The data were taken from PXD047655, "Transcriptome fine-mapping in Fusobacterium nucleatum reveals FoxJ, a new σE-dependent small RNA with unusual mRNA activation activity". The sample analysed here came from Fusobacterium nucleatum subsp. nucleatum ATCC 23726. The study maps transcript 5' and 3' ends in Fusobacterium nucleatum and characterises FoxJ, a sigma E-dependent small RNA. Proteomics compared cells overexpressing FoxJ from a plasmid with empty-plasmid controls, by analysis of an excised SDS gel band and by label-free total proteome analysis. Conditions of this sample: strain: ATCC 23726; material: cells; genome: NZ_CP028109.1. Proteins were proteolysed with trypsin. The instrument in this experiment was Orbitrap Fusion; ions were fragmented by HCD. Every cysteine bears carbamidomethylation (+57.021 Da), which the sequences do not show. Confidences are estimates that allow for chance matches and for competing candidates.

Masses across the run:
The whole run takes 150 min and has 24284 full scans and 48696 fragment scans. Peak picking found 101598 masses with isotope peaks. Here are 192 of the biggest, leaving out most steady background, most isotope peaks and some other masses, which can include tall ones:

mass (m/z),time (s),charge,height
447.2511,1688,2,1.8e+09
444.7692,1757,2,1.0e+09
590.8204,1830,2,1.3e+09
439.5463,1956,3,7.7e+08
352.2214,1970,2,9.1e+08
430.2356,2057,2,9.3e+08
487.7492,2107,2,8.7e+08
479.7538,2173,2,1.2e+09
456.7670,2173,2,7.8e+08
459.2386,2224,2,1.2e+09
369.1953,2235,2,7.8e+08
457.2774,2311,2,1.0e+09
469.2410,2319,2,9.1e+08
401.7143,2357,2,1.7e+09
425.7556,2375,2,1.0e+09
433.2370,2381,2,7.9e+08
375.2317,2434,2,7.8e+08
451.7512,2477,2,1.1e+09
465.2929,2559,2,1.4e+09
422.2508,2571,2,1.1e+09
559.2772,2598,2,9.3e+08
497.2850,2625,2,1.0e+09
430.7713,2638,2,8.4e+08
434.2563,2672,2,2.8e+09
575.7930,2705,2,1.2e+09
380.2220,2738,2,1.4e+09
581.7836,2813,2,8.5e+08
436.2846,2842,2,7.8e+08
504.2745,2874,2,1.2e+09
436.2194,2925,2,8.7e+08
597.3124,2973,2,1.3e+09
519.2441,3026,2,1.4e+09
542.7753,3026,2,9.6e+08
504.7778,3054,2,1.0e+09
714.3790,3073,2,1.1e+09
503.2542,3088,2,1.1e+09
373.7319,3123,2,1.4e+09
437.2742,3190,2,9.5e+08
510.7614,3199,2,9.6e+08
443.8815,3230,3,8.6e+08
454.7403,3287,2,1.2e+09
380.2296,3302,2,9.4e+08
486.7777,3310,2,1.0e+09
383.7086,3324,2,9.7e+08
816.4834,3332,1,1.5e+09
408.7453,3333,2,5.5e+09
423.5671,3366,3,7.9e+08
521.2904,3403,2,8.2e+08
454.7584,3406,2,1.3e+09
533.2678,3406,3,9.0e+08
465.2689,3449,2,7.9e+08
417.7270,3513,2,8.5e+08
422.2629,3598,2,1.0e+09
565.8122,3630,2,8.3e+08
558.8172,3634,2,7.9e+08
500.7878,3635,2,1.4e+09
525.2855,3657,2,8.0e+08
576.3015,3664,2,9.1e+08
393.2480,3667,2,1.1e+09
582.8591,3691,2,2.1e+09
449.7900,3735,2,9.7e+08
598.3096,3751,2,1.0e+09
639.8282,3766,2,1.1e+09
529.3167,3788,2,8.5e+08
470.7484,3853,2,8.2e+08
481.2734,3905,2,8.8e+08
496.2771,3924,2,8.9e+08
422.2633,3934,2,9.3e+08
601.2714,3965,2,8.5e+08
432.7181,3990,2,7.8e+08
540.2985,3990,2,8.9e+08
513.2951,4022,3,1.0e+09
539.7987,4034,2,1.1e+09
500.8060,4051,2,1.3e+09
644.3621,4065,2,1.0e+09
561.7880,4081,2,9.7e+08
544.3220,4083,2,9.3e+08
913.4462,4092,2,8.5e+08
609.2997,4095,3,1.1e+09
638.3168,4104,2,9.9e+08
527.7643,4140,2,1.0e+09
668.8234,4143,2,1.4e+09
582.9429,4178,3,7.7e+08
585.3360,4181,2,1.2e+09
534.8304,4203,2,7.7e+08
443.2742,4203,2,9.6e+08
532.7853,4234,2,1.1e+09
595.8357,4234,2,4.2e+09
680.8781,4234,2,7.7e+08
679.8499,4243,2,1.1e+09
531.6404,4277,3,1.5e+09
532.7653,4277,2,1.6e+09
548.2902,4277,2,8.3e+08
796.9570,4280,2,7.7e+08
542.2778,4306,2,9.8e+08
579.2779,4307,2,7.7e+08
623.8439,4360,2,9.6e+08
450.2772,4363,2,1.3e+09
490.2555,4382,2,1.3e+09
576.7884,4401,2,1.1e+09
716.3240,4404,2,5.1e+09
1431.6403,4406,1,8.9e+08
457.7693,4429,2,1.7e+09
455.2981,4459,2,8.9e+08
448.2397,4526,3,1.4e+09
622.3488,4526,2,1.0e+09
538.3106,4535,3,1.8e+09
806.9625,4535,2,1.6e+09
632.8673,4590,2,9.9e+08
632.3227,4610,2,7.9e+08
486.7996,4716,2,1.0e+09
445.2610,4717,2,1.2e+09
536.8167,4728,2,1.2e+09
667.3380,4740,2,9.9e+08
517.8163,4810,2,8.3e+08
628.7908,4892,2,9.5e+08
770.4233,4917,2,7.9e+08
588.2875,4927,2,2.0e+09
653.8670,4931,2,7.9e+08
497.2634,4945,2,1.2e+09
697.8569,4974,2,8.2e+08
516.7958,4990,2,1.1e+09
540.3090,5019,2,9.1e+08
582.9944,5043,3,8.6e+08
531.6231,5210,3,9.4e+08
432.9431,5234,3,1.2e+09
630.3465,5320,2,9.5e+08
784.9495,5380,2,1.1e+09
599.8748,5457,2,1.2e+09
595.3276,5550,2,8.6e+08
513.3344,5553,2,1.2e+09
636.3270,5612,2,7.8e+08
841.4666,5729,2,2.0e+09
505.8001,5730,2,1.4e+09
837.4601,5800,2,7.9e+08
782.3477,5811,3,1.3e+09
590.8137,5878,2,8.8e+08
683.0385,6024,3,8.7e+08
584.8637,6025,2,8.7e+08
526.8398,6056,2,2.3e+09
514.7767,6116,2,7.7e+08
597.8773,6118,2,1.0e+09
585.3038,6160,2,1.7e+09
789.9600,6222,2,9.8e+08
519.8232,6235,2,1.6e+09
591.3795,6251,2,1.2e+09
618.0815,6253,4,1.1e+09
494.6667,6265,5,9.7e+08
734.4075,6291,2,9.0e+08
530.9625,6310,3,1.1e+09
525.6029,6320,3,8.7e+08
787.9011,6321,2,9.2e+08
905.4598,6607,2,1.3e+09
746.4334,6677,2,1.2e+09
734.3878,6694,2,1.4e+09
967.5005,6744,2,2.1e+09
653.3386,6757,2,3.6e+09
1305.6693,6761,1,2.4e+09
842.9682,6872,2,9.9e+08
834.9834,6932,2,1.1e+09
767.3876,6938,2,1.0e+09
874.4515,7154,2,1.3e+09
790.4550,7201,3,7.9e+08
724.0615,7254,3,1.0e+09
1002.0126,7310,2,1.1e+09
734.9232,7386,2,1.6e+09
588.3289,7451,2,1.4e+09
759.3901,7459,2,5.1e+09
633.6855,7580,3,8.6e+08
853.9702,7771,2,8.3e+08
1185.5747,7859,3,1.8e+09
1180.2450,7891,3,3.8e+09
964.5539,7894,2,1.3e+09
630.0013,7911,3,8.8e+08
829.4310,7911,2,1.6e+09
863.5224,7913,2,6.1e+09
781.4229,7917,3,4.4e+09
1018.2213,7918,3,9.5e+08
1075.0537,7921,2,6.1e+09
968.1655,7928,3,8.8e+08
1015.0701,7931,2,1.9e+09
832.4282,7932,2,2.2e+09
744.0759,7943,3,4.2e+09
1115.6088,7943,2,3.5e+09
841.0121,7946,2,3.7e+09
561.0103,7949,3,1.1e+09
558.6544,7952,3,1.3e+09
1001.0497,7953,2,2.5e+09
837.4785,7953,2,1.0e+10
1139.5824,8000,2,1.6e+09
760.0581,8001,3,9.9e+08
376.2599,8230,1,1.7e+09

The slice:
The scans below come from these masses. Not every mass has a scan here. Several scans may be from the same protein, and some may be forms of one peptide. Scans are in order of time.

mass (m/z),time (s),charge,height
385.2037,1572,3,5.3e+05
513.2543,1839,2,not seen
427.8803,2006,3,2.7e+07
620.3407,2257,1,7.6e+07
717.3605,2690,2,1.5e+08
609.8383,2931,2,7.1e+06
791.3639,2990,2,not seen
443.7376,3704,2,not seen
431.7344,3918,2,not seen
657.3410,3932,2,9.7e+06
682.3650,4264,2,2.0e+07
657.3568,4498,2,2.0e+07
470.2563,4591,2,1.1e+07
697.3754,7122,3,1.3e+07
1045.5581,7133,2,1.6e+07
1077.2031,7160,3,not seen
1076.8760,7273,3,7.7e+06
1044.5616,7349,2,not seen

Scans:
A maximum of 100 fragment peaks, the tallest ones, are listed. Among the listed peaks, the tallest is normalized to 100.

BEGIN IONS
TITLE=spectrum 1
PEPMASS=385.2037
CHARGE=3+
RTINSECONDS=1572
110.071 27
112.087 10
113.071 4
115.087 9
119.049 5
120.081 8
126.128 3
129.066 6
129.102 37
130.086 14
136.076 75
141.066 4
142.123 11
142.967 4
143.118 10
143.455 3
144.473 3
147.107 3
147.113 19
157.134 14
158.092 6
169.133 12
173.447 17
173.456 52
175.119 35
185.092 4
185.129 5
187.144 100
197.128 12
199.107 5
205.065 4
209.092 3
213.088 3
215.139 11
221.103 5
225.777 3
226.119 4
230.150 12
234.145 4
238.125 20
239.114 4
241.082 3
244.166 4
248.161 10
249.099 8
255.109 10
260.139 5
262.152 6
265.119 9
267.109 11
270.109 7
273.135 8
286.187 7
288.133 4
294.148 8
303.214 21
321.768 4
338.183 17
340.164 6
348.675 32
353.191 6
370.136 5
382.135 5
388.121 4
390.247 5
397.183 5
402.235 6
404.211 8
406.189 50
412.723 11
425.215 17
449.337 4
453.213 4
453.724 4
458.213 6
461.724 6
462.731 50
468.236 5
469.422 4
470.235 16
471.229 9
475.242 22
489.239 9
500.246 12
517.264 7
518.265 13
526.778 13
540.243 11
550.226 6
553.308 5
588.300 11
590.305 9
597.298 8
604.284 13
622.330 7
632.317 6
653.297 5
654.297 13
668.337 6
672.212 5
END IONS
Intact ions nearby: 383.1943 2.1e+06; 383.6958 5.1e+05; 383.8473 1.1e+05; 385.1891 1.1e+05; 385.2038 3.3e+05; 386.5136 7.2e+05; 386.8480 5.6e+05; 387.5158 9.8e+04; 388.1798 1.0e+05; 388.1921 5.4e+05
Best candidate: TLDRDYSRK 99%
Annotated peaks: immonium R-NH3 112.087 | y1-H2O 129.102 | y1-NH3 130.086 | immonium Y 136.076 | y1 147.113 | a2 187.144 | b2-H2O 197.128 | b2 215.139 | y2-NH3 286.187 | y2 303.214 | y3 390.247 | y6-NH3^2 404.211 | y6^2 412.723 | y7-NH3^2 461.724 | y7^2 470.235 | internal LDRD 500.246 | y8-NH3^2 518.265 | y8^2 526.778 | internal DRDY 550.226 | y4 553.308 | y5 668.337

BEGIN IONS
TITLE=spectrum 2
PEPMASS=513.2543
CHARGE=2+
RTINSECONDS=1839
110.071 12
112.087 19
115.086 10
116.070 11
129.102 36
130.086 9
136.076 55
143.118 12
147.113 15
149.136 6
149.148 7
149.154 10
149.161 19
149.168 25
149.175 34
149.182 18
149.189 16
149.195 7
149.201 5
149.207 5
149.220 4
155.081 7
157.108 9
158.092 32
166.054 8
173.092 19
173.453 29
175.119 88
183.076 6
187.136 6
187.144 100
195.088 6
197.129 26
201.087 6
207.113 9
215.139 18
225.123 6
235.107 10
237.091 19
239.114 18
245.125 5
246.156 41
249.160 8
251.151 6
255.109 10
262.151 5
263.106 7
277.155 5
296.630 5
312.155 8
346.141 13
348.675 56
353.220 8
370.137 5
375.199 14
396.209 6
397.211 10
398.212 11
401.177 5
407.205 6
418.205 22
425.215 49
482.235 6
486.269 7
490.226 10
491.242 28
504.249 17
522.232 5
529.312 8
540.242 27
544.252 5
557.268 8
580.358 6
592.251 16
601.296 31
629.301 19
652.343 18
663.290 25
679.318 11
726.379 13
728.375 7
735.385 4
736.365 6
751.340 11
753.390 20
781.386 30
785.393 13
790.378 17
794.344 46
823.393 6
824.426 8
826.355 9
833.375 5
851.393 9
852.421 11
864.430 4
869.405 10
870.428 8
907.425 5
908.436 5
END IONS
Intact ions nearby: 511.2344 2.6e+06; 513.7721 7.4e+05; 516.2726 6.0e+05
Against scan 1, the neutral mass is about 128.10 Da lighter. The peaks in common include that scan's b2. Moved by the same mass, divided by the ion's charge: scan 1's y2 to 175.119 (y1 here), y3 to 262.151 (y2 here), y4 to 425.215 (y3 here), y5 to 540.242 (y4 here), y6^2 to 348.675 (y5^2 here).
Best candidate: TLDRDYSR 99%
Annotated peaks: immonium R-NH3 112.087 | immonium Y 136.076 | y1-H2O 157.108 | y1-NH3 158.092 | y1 175.119 | a2 187.144 | b2-H2O 197.129 | b2 215.139 | y2-NH3 245.125 | y2 262.151 | b3-H2O 312.155 | y5^2 348.675 | y3-H2O 407.205 | y3 425.215 | b4 486.269 | precursor-H2O^2 504.249 | y4-H2O 522.232 | y4 540.242 | b5 601.296 | y5-NH3 679.318 | y6-NH3 794.344 | a7 823.393 | b7-H2O 833.375 | b7 851.393 | y7-NH3 907.425 | y7-NH3 13C 908.436

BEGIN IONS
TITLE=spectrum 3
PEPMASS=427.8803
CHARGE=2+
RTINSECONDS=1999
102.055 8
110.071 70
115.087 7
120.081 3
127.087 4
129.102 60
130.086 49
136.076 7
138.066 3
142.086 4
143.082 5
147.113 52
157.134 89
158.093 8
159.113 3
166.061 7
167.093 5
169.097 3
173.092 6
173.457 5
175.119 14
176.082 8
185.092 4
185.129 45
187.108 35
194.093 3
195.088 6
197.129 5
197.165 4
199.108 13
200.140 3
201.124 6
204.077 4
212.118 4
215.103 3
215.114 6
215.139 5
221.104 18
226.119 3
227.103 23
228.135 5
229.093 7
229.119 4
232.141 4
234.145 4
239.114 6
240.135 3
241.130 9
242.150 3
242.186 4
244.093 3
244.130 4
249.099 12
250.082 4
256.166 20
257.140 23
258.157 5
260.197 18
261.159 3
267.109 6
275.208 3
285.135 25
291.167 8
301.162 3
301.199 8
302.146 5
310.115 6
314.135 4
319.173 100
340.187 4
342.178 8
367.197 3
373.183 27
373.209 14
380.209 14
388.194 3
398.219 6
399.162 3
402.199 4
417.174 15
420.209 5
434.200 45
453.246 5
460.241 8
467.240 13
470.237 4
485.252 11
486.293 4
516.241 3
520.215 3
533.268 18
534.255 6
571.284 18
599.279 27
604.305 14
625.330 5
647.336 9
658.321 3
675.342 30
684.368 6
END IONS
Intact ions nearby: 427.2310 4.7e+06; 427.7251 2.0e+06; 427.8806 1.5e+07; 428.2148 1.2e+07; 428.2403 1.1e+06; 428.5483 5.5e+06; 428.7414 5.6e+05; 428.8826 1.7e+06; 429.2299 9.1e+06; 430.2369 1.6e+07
Best candidate: none found

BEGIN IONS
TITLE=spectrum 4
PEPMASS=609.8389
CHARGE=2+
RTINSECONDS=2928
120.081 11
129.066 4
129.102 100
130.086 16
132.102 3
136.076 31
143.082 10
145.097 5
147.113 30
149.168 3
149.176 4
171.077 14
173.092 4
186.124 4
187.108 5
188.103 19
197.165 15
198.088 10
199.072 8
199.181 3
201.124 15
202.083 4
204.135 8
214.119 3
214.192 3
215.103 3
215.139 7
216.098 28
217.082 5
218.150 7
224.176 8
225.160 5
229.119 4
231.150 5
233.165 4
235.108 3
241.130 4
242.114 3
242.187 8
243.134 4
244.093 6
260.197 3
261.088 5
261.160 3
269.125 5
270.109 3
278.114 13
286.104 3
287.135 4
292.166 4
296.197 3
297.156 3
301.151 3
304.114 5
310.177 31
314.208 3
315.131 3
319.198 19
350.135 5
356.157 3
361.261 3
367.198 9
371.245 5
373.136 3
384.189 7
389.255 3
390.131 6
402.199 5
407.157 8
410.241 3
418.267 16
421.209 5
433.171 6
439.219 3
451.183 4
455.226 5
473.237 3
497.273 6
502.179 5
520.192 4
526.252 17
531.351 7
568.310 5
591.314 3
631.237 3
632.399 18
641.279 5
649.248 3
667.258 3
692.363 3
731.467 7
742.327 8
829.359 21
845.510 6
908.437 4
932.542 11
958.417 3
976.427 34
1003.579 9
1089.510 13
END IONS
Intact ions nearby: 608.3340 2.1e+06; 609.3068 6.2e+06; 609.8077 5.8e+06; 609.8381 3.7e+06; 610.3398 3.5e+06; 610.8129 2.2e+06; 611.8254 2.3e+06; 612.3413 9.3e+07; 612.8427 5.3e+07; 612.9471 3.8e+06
Best candidate: NTASNVTIVTAK 99%
Annotated peaks: y1-H2O 129.102 | y1-NH3 130.086 | y1 147.113 | a2 188.103 | b2-H2O 198.088 | b2-NH3 199.072 | y2-NH3 201.124 | b2 216.098 | y2 218.150 | b3-H2O 269.125 | b3-NH3 270.109 | b3 287.135 | internal VTI-H2O 296.197 | internal SNV 301.151 | internal VTI 314.208 | y3 319.198 | b4-H2O 356.157 | internal SNVT 402.199 | y4 418.267 | y5 531.351 | y6 632.399 | y7 731.467 | y8 845.510 | y9 932.542 | y10 1003.579
Likely co-fragmented peptide: KLFSTDSEYK, 2+, precursor 609.31. Ions: b2 242.187 | y2 310.177 | b3 389.255 | y3 439.219 | y4 526.252 | y5 641.279 | b6 692.363 | y6 742.327 | y7 829.359 | b8 908.437 | y8 976.427 | y9 1089.510

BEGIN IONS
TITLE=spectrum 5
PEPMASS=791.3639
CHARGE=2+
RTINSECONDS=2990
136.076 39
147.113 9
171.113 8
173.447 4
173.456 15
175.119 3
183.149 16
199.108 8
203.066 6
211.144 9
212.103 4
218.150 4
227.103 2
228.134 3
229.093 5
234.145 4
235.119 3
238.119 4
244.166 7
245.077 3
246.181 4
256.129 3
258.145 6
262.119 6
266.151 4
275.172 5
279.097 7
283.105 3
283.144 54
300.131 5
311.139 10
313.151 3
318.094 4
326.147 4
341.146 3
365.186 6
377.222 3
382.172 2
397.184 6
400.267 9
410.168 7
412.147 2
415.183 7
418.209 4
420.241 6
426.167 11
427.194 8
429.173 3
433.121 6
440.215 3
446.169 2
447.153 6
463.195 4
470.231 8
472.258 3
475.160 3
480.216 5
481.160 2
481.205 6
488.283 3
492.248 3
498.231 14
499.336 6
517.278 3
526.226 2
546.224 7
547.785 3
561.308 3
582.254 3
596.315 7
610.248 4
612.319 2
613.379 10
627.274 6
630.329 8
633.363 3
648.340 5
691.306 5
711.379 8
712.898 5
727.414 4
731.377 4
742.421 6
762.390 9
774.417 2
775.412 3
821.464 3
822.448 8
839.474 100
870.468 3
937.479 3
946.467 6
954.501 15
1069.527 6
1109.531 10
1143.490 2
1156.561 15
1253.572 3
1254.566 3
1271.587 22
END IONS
Best candidate: FYDSDDPENVRPK 99%
Annotated peaks: immonium Y 136.076 | y1 147.113 | internal PE-CO 199.108 | internal DS 203.066 | internal PE 227.103 | y2 244.166 | internal YD 279.097 | a2 283.144 | b2 311.139 | internal DSD 318.094 | internal PEN 341.146 | y3 400.267 | y7^2 420.241 | b3 426.167 | internal DSDD 433.121 | internal PENV 440.215 | internal YDSD 481.160 | y4 499.336 | internal PENVR 596.315 | y5 613.379 | y6 742.421 | y7-H2O 821.464 | y7-NH3 822.448 | y7 839.474 | y8-NH3 937.479 | y8 954.501 | y9 1069.527 | y10 1156.561 | y11-H2O 1253.572 | y11-NH3 1254.566 | y11 1271.587

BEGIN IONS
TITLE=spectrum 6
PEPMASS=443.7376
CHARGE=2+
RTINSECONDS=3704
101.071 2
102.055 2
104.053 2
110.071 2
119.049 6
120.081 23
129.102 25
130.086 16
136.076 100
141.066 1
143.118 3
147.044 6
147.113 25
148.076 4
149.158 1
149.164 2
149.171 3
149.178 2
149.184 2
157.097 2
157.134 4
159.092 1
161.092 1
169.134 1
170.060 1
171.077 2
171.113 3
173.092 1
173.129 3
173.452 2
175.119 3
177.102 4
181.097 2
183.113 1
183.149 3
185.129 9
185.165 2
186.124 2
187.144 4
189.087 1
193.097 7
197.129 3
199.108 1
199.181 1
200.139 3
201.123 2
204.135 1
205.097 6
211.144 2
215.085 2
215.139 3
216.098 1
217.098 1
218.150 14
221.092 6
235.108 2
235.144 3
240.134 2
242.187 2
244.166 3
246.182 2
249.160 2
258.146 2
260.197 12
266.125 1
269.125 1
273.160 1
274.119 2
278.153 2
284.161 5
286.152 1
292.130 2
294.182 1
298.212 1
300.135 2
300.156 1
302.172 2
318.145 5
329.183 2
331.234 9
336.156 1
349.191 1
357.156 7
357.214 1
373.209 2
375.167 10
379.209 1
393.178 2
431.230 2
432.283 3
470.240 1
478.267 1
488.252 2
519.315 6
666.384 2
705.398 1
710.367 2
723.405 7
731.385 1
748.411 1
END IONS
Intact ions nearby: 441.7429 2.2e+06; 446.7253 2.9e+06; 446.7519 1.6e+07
Best candidate: YGFSTIAK 99%
Annotated peaks: immonium F 120.081 | y1-H2O 129.102 | y1-NH3 130.086 | immonium Y 136.076 | y1 147.113 | internal IA-CO 157.134 | internal ST-CO 161.092 | internal ST-H2O 171.077 | internal GF-CO 177.102 | internal IA 185.129 | internal TI-CO 187.144 | internal ST 189.087 | a2 193.097 | internal TI-H2O 197.129 | y2-H2O 200.139 | y2-NH3 201.123 | internal GF 205.097 | internal TI 215.139 | internal FS-H2O 217.098 | y2 218.150 | b2 221.092 | internal FS 235.108 | internal GFS-H2O 274.119 | internal STI-H2O 284.161 | internal GFS 292.130 | internal STI 302.172 | internal FST-H2O 318.145 | y3 331.234 | internal FST 336.156 | internal STIA 373.209 | internal GFST 393.178 | y4 432.283 | y5 519.315 | y6 666.384 | y7-H2O 705.398 | y7 723.405

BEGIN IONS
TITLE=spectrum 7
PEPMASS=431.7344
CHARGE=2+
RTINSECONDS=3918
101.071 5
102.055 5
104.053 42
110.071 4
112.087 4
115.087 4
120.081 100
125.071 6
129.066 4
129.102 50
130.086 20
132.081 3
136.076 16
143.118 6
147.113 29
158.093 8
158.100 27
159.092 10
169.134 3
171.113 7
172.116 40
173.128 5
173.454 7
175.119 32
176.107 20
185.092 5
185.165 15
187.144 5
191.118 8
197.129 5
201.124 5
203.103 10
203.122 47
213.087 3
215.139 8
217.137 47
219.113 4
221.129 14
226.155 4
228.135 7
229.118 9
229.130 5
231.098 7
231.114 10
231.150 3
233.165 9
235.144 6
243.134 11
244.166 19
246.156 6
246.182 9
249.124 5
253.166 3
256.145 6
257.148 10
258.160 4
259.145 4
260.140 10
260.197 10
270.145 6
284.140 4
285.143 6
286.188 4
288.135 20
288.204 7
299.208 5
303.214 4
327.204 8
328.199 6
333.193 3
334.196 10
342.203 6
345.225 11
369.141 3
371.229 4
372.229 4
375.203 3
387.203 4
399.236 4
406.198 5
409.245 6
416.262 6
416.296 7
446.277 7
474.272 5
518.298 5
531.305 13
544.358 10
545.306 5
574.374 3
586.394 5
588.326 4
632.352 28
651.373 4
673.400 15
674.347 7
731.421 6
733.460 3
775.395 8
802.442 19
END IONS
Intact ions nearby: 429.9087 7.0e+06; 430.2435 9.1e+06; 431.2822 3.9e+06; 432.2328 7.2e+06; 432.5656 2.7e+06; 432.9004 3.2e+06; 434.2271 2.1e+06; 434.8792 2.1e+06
Best candidate: MVTWVAR 99%
Annotated peaks: immonium M 104.053 | immonium R-NH3 112.087 | y1-NH3 158.093 | immonium W 159.092 | y1 175.119 | a2 203.122 | y2-NH3 229.130 | b2 231.114 | y2 246.156 | y3-NH3 328.199 | y3 345.225 | internal VTW 387.203 | y4 531.305 | y5 632.352 | y6 731.421
Likely co-fragmented peptide: MIFTEEQLRK, 3+, precursor 432.23. Ions: y1 147.113 | y2 303.214 | y3 416.296 | y4 544.358 | y5 673.400 | y6 802.442

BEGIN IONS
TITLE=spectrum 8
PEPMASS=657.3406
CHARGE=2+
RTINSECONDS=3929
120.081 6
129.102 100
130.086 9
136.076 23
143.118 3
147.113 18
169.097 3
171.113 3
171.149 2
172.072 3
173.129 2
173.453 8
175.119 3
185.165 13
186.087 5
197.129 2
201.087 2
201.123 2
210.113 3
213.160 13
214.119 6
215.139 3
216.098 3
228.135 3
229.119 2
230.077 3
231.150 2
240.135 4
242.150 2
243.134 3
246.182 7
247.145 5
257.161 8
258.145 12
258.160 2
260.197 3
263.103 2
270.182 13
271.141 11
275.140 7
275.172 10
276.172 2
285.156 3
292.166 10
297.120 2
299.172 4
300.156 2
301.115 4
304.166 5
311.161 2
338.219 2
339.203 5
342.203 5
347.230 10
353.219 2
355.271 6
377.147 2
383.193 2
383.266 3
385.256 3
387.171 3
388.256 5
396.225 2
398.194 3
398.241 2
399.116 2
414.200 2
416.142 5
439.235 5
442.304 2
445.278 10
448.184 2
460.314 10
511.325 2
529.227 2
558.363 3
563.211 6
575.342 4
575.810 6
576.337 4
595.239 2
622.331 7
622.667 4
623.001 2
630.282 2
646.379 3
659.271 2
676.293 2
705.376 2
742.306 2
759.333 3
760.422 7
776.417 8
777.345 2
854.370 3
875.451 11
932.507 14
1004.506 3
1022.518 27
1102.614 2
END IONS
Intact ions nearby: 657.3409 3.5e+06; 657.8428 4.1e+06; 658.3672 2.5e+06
Best candidate: YKFDNADLTVK 99%
Annotated peaks: immonium F 120.081 | y1-H2O 129.102 | y1-NH3 130.086 | immonium Y 136.076 | y1 147.113 | y2 246.182 | b2-NH3 275.140 | b2 292.166 | internal ADL 300.156 | internal DNA 301.115 | y3 347.230 | internal FDN 377.147 | internal NADL 414.200 | internal DNAD 416.142 | b3 439.235 | y4-H2O 442.304 | internal FDNA 448.184 | y4 460.314 | y5 575.342 | y10^2 575.810 | y6 646.379 | y7 760.422 | b7 854.370 | y8 875.451 | y9-H2O 1004.506 | y9 1022.518

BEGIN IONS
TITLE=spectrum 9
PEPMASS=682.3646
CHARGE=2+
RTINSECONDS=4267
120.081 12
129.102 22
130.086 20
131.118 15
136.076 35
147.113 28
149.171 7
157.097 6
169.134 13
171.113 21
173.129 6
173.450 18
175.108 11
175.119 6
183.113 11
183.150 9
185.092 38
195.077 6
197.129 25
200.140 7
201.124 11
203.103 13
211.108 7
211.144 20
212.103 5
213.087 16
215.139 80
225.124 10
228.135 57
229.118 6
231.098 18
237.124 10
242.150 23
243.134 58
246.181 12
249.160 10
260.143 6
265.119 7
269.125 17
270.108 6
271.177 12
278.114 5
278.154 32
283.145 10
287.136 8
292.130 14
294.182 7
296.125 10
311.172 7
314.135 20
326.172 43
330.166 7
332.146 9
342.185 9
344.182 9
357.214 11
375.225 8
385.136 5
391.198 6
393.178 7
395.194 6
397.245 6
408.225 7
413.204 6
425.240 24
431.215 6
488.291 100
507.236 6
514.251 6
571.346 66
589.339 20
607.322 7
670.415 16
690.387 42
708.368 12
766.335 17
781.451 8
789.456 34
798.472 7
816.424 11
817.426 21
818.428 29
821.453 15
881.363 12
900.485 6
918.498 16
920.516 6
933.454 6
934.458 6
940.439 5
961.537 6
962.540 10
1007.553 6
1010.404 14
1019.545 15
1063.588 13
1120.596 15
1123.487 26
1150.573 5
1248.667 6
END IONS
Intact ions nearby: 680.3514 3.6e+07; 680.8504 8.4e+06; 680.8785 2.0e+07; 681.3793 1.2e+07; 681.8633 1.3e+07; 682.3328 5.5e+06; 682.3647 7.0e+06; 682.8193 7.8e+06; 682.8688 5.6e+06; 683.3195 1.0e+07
Best candidate: LNESVITAQNFK 90%
Annotated peaks: immonium F 120.081 | y1-H2O 129.102 | y1-NH3 130.086 | y1 147.113 | a2 200.140 | b2-NH3 211.108 | b2 228.135 | y2 294.182 | y3-NH3 391.198 | y3 408.225 | y5 607.322 | y6 708.368 | y7 821.453 | y8 920.516 | y9 1007.553
Likely co-fragmented peptide: LETTEVTTPLMK, 2+, precursor 681.86. Ions: b2 243.134 | y2 278.154 | b3 344.182 | y4 488.291 | y5 589.339 | y6 690.387 | y7 789.456 | y8 918.498 | y9 1019.545 | y10 1120.596

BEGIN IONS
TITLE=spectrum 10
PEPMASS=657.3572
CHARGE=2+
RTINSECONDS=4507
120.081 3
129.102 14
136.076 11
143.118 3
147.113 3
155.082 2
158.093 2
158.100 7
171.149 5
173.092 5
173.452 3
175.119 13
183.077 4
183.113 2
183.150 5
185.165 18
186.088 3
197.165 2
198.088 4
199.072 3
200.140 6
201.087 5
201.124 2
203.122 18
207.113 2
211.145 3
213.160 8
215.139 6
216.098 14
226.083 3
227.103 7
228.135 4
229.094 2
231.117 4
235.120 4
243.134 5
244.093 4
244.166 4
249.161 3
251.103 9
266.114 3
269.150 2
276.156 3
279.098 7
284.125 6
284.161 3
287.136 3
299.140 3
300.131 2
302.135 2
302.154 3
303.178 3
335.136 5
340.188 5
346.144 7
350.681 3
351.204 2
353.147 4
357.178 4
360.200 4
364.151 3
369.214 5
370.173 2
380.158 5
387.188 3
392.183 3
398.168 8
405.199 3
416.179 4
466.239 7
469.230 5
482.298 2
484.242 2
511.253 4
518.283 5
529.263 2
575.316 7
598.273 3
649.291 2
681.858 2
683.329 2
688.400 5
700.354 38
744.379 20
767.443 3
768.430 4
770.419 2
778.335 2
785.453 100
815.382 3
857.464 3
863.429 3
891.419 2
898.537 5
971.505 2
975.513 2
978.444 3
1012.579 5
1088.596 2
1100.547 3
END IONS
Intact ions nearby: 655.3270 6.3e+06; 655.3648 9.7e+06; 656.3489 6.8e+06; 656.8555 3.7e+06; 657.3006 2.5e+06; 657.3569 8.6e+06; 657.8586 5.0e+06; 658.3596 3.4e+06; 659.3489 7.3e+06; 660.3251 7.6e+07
Best candidate: EATNIPISAIER 99%
Annotated peaks: y1-NH3 158.093 | a2 173.092 | y1 175.119 | b2-H2O 183.077 | b2 201.087 | b3-H2O 284.125 | y2-NH3 287.136 | b3 302.135 | internal PISA 369.214 | b4-H2O 398.168 | b4 416.179 | internal PISAI 482.298 | b5-H2O 511.253 | b5 529.263 | y5 575.316 | y6 688.400 | y7-H2O 767.443 | y7-NH3 768.430 | y7 785.453 | y8 898.537 | y9 1012.579

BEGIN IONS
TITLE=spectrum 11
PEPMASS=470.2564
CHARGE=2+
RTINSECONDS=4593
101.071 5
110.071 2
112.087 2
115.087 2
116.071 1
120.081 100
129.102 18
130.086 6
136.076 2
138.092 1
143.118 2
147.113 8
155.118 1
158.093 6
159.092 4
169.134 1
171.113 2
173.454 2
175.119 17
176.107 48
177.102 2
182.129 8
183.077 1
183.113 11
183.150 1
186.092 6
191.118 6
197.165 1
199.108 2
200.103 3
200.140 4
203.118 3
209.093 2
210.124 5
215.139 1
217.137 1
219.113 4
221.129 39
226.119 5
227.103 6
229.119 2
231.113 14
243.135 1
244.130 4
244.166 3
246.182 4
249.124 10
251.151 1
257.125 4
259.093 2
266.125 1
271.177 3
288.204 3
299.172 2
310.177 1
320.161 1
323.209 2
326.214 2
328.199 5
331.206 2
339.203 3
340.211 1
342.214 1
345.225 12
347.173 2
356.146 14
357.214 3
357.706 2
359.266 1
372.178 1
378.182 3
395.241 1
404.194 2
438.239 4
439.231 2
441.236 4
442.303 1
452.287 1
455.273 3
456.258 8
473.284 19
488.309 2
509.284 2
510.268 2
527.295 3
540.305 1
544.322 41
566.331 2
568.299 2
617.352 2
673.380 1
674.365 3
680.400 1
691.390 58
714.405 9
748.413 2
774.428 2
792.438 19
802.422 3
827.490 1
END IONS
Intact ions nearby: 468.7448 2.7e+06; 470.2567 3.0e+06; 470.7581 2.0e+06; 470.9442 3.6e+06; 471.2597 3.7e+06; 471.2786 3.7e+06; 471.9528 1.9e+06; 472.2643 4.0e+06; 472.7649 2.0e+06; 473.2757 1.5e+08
Best candidate: FTFAQGLR 99%
Annotated peaks: immonium Q 101.071 | immonium R-NH3 112.087 | immonium F 120.081 | internal GL-CO 143.118 | y1-NH3 158.093 | internal GL 171.113 | y1 175.119 | internal FA-CO 191.118 | internal AQ 200.103 | internal FA 219.113 | a2 221.129 | b2-H2O 231.113 | b2 249.124 | internal AQG 257.125 | y2-NH3 271.177 | y2 288.204 | internal QGL 299.172 | internal TFA 320.161 | y3-NH3 328.199 | y3 345.225 | internal FAQ 347.173 | b3-H2O 378.182 | internal FAQG 404.194 | y4-H2O 455.273 | y4-NH3 456.258 | y4 473.284 | y5-NH3 527.295 | y5 544.322 | y6-NH3 674.365 | y6 691.390 | y7-H2O 774.428 | y7 792.438
Likely co-fragmented peptide: QVLDKLPEEIVK, 3+, precursor 470.94. Ions: y1 147.113 | y2 246.182 | y3 359.266 | y4 488.309 | y5 617.352 | y6 714.405 | y7 827.490

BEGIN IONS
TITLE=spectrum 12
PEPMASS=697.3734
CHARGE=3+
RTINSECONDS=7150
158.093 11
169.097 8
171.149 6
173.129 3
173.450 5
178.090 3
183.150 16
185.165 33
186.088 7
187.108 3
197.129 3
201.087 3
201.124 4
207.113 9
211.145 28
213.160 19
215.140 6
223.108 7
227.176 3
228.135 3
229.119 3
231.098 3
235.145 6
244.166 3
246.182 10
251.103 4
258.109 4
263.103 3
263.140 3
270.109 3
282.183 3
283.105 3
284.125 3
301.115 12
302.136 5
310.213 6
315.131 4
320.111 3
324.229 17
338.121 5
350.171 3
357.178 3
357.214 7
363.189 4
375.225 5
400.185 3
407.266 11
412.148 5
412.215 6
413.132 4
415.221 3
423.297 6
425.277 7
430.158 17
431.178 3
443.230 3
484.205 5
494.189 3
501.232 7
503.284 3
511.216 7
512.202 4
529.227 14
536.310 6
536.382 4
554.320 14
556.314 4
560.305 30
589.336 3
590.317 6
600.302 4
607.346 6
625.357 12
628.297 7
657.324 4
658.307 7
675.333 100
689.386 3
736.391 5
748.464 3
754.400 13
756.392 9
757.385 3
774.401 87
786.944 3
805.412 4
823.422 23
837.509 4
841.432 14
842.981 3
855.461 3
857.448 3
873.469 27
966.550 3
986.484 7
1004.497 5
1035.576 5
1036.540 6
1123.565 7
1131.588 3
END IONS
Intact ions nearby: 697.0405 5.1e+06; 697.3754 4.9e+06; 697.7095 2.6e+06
Best candidate: VLPLLTEAQSYTVN[Deamidated]GQEVK 99%
Annotated peaks: internal GQ-CO 158.093 | internal TV-CO 173.129 | internal LP-CO 183.150 | a2 185.165 | internal GQ 186.088 | internal LT-H2O 197.129 | internal EA 201.087 | internal TV 201.124 | internal LP 211.145 | b2 213.160 | internal LT 215.140 | internal SY-CO 223.108 | internal LL 227.176 | internal EV 229.119 | internal TE 231.098 | y2 246.182 | internal SY 251.103 | internal QE 258.109 | internal TEA-H2O 284.125 | internal N[Deamidated]GQ 301.115 | internal TEA 302.136 | b3 310.213 | internal GQE 315.131 | internal LPL 324.229 | internal QEV 357.178 | y3-H2O 357.214 | y3 375.225 | internal VN[Deamidated]GQ 400.185 | internal LTEA 415.221 | b4 423.297 | internal PLLT 425.277 | internal N[Deamidated]GQE 430.158 | y4 503.284 | b5 536.382 | internal PLLTE 554.320 | y5 560.305 | internal PLLTEA 625.357 | y6-H2O 657.324 | y6-NH3 658.307 | y6 675.333 | b7-H2O 748.464 | y7-H2O 756.392 | y7 774.401 | b8 837.509 | b10-NH3 1035.576

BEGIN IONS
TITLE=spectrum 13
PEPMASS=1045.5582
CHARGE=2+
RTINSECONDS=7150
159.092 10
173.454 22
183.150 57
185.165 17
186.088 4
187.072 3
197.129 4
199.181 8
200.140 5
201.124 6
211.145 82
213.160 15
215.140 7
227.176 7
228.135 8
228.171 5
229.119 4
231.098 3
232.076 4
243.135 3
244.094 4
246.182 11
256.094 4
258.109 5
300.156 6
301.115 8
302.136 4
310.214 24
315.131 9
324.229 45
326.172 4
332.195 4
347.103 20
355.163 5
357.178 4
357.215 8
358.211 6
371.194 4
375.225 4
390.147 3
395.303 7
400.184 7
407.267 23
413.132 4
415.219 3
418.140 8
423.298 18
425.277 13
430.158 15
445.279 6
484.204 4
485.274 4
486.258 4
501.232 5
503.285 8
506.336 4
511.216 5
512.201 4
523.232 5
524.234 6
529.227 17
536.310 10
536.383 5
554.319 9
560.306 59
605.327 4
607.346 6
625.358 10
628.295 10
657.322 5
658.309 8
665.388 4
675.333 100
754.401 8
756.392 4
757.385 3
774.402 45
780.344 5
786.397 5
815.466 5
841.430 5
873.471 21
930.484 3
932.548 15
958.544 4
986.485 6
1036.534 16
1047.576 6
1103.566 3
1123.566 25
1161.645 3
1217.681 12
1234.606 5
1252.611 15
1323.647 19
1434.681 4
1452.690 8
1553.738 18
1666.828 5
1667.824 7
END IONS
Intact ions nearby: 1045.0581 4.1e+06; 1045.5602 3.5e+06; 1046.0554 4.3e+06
Best candidate: VLPLLTEAQSYTVNGQEVK with an M+1 precursor 90%
Annotated peaks: a2 185.165 | b2 213.160 | y2-H2O 228.171 | y2 246.182 | internal TEA 302.136 | b3 310.214 | internal GQE 315.131 | internal LPL 324.229 | internal QEV 357.178 | y3-H2O 357.215 | y3 375.225 | a4 395.303 | internal LTEA 415.219 | b4 423.298 | internal PLLT 425.277 | y4-H2O 485.274 | y4-NH3 486.258 | y4 503.285 | b5 536.383 | internal PLLTE 554.319 | y5 560.306 | internal PLLTEA 625.358 | y6-NH3 657.322 | y7-NH3 756.392 | y17-NH3^2 930.484 | y11-H2O 1234.606 | y11 1252.611 | y12 1323.647 | y13-H2O 1434.681 | y13 1452.690 | y14 1553.738 | y15 1666.828 | y15 13C 1667.824

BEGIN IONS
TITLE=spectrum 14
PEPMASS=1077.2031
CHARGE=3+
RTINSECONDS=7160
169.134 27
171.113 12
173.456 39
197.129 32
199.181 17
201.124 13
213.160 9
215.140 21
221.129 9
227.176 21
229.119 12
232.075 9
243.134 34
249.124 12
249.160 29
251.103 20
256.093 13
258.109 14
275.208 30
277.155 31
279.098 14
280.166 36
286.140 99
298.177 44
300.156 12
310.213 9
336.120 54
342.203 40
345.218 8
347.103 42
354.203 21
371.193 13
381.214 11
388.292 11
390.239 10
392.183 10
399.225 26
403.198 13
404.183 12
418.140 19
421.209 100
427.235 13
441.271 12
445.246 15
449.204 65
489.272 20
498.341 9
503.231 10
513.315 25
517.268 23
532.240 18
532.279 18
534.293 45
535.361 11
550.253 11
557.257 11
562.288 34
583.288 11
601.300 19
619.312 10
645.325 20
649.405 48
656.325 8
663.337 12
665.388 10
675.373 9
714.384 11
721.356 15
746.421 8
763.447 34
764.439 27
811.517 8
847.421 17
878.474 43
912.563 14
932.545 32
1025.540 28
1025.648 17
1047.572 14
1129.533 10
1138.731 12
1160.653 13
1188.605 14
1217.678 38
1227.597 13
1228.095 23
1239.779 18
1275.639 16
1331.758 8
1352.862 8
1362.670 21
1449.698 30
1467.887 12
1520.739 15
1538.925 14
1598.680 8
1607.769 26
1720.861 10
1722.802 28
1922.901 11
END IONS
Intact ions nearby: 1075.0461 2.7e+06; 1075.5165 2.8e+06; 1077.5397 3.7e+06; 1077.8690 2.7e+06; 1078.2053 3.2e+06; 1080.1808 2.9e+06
Best candidate: LGDYILTPVTFSSIDSASSSYFN[Deamidated]NNFIKK 80%; else LGDYILTPVTFSSIDSASSSYFNN[Deamidated]NFIKK 20%
Annotated peaks for the leading candidate: b2 171.113 | y2 275.208 | internal TPV-H2O 280.166 | b3 286.140 | internal TPV 298.177 | internal GDY 336.120 | y3 388.292 | internal YIL 390.239 | internal DYI 392.183 | internal TPVT 399.225 | a4 421.209 | internal PVTF 445.246 | b4 449.204 | internal PVTFS 532.279 | a5 534.293 | y4 535.361 | b5 562.288 | internal PVTFSS 619.312 | y5 649.405 | b6 675.373 | y6-NH3 746.421 | y6 763.447 | y7 878.474 | y8 1025.540 | y20^2 1129.533 | y9 1188.605 | y22^2 1227.597 | y22^2 13C 1228.095 | y10 1275.639 | y11 1362.670 | y12 1449.698 | y13 1520.739 | y14 1607.769 | y15 1722.802 | y17 1922.901

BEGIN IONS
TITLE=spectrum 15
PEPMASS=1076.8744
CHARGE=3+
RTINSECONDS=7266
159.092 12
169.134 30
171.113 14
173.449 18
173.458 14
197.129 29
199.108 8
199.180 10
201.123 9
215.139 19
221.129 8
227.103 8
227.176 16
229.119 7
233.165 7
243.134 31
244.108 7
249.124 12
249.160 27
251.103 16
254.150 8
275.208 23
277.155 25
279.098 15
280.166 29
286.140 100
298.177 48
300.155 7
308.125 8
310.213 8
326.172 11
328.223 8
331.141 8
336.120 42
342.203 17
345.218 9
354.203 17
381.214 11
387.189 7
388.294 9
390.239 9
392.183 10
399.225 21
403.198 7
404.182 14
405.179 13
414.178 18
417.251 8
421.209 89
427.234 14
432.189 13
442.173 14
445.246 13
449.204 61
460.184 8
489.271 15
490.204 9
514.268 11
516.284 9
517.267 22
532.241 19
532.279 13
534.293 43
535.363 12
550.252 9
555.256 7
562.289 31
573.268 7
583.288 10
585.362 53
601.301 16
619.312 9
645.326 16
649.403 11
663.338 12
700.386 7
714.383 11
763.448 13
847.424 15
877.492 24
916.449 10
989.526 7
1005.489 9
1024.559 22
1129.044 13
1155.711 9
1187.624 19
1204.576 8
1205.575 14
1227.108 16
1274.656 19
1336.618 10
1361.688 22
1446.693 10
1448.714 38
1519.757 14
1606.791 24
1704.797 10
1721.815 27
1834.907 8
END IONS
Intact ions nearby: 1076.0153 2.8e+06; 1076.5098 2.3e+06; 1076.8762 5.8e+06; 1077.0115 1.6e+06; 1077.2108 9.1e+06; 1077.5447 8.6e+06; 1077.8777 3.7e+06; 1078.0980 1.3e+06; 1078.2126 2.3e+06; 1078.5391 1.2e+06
Best candidate: LGDYILTPVTFSSIDSASSSYFNNNFIKK 95%
Annotated peaks: b2 171.113 | y2 275.208 | internal TPV-H2O 280.166 | b3 286.140 | internal TPV 298.177 | internal ILT-H2O 310.213 | internal ILT 328.223 | internal GDY 336.120 | internal IDSA 387.189 | y3 388.294 | internal YIL 390.239 | internal DYI 392.183 | internal TPVT 399.225 | a4 421.209 | internal PVTF 445.246 | b4 449.204 | internal FNNN 490.204 | internal PVTFS 532.279 | a5 534.293 | y4 535.363 | b5 562.289 | internal PVTFSS 619.312 | y5 649.403 | y6 763.448 | y7 877.492 | y8 1024.559 | y20^2 1129.044 | y9 1187.624 | y22^2 1227.108 | y10 1274.656 | y11 1361.688 | y12 1448.714 | y13 1519.757 | y14 1606.791 | y15-NH3 1704.797 | y15 1721.815 | y16 1834.907

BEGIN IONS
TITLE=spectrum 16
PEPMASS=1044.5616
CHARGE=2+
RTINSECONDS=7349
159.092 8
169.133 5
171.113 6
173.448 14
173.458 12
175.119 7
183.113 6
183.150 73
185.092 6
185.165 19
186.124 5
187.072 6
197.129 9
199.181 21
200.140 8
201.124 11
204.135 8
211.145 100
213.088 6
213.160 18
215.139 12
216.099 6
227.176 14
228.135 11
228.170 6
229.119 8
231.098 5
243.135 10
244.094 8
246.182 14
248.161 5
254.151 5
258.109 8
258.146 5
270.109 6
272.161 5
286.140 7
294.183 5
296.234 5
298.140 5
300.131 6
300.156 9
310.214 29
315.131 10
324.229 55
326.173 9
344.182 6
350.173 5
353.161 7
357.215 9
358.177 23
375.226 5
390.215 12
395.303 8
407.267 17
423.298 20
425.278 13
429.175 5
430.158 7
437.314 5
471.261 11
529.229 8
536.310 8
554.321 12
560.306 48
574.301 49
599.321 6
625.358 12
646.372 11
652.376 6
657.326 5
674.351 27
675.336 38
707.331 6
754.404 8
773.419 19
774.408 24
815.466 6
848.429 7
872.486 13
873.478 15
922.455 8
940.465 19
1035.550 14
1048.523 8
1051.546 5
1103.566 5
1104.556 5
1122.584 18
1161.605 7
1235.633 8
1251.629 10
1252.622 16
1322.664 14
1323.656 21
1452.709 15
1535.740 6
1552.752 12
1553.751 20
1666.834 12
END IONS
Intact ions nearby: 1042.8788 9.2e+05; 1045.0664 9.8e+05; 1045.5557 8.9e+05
Best candidate: VLPLLTEAESYVVNGQEVK 99%
Annotated peaks: a2 185.165 | b2 213.160 | y2-H2O 228.170 | y2 246.182 | internal NGQ 300.131 | b3 310.214 | internal GQE 315.131 | internal LPL 324.229 | internal LTE-H2O 326.173 | internal LTE 344.182 | internal SYV 350.173 | y3-H2O 357.215 | y3 375.226 | a4 395.303 | b4 423.298 | internal PLLT 425.278 | internal NGQE 429.175 | internal LPLL 437.314 | internal PLLTE 554.321 | y5 560.306 | internal PLLTEA 625.358 | y6-NH3 657.326 | y6 674.351 | y7 773.419 | y8 872.486 | y9 1035.550 | y10 1122.584 | y11 1251.629 | y11 13C 1252.622 | y12 1322.664 | y14-NH3 1535.740 | y14 1552.752 | y14 13C 1553.751

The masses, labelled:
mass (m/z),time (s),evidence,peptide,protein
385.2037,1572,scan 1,TLDRDYSRK,TonB-dependent receptor (D5REC6)
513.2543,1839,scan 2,TLDRDYSR,TonB-dependent receptor (D5REC6)
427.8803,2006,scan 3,unlabelled,-
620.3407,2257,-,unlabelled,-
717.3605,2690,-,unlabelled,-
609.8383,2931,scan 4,NTASNVTIVTAK,TonB-dependent receptor (D5REC6)
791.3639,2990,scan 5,FYDSDDPENVRPK,TonB-dependent receptor (D5REC6)
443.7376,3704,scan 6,YGFSTIAK,TonB-dependent receptor (D5REC6)
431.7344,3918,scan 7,MVTWVAR,TonB-dependent receptor (D5REC6)
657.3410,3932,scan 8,YKFDNADLTVK,TonB-dependent receptor (D5REC6)
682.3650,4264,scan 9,LNESVITAQNFK,TonB-dependent receptor (D5REC6)
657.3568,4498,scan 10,EATNIPISAIER,TonB-dependent receptor (D5REC6)
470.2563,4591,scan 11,FTFAQGLR,TonB-dependent receptor (D5REC6)
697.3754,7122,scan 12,VLPLLTEAQSYTVN[Deamidated]GQEVK,a variant or close relative of Uncharacterized protein (D5RCE3)
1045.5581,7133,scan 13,VLPLLTEAQSYTVNGQEVK with an M+1 precursor,a variant or close relative of Uncharacterized protein (D5RCE3)
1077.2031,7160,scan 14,LGDYILTPVTFSSIDSASSSYFN[Deamidated]NNFIKK (site uncertain),Uncharacterized protein (D5RCE3)
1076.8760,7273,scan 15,LGDYILTPVTFSSIDSASSSYFNNNFIKK,Uncharacterized protein (D5RCE3)
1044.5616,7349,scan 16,VLPLLTEAESYVVNGQEVK,Uncharacterized protein (D5RCE3)

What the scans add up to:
- Scans 1, 2, 4, 5, 6, 7, 8, 9, 10 and 11: 10 peptides of TonB-dependent receptor (HMPREF0397_1561, D5REC6). These scans cover residues 26-37, 42-53, 111-122, 175-182, 223-233, 258-264, 304-312, 371-378 and 585-597 of its 660 residues.
- Scans 12, 13, 14, 15 and 16: 3 peptides of Uncharacterized protein (HMPREF0397_0878, D5RCE3) or of its close relatives.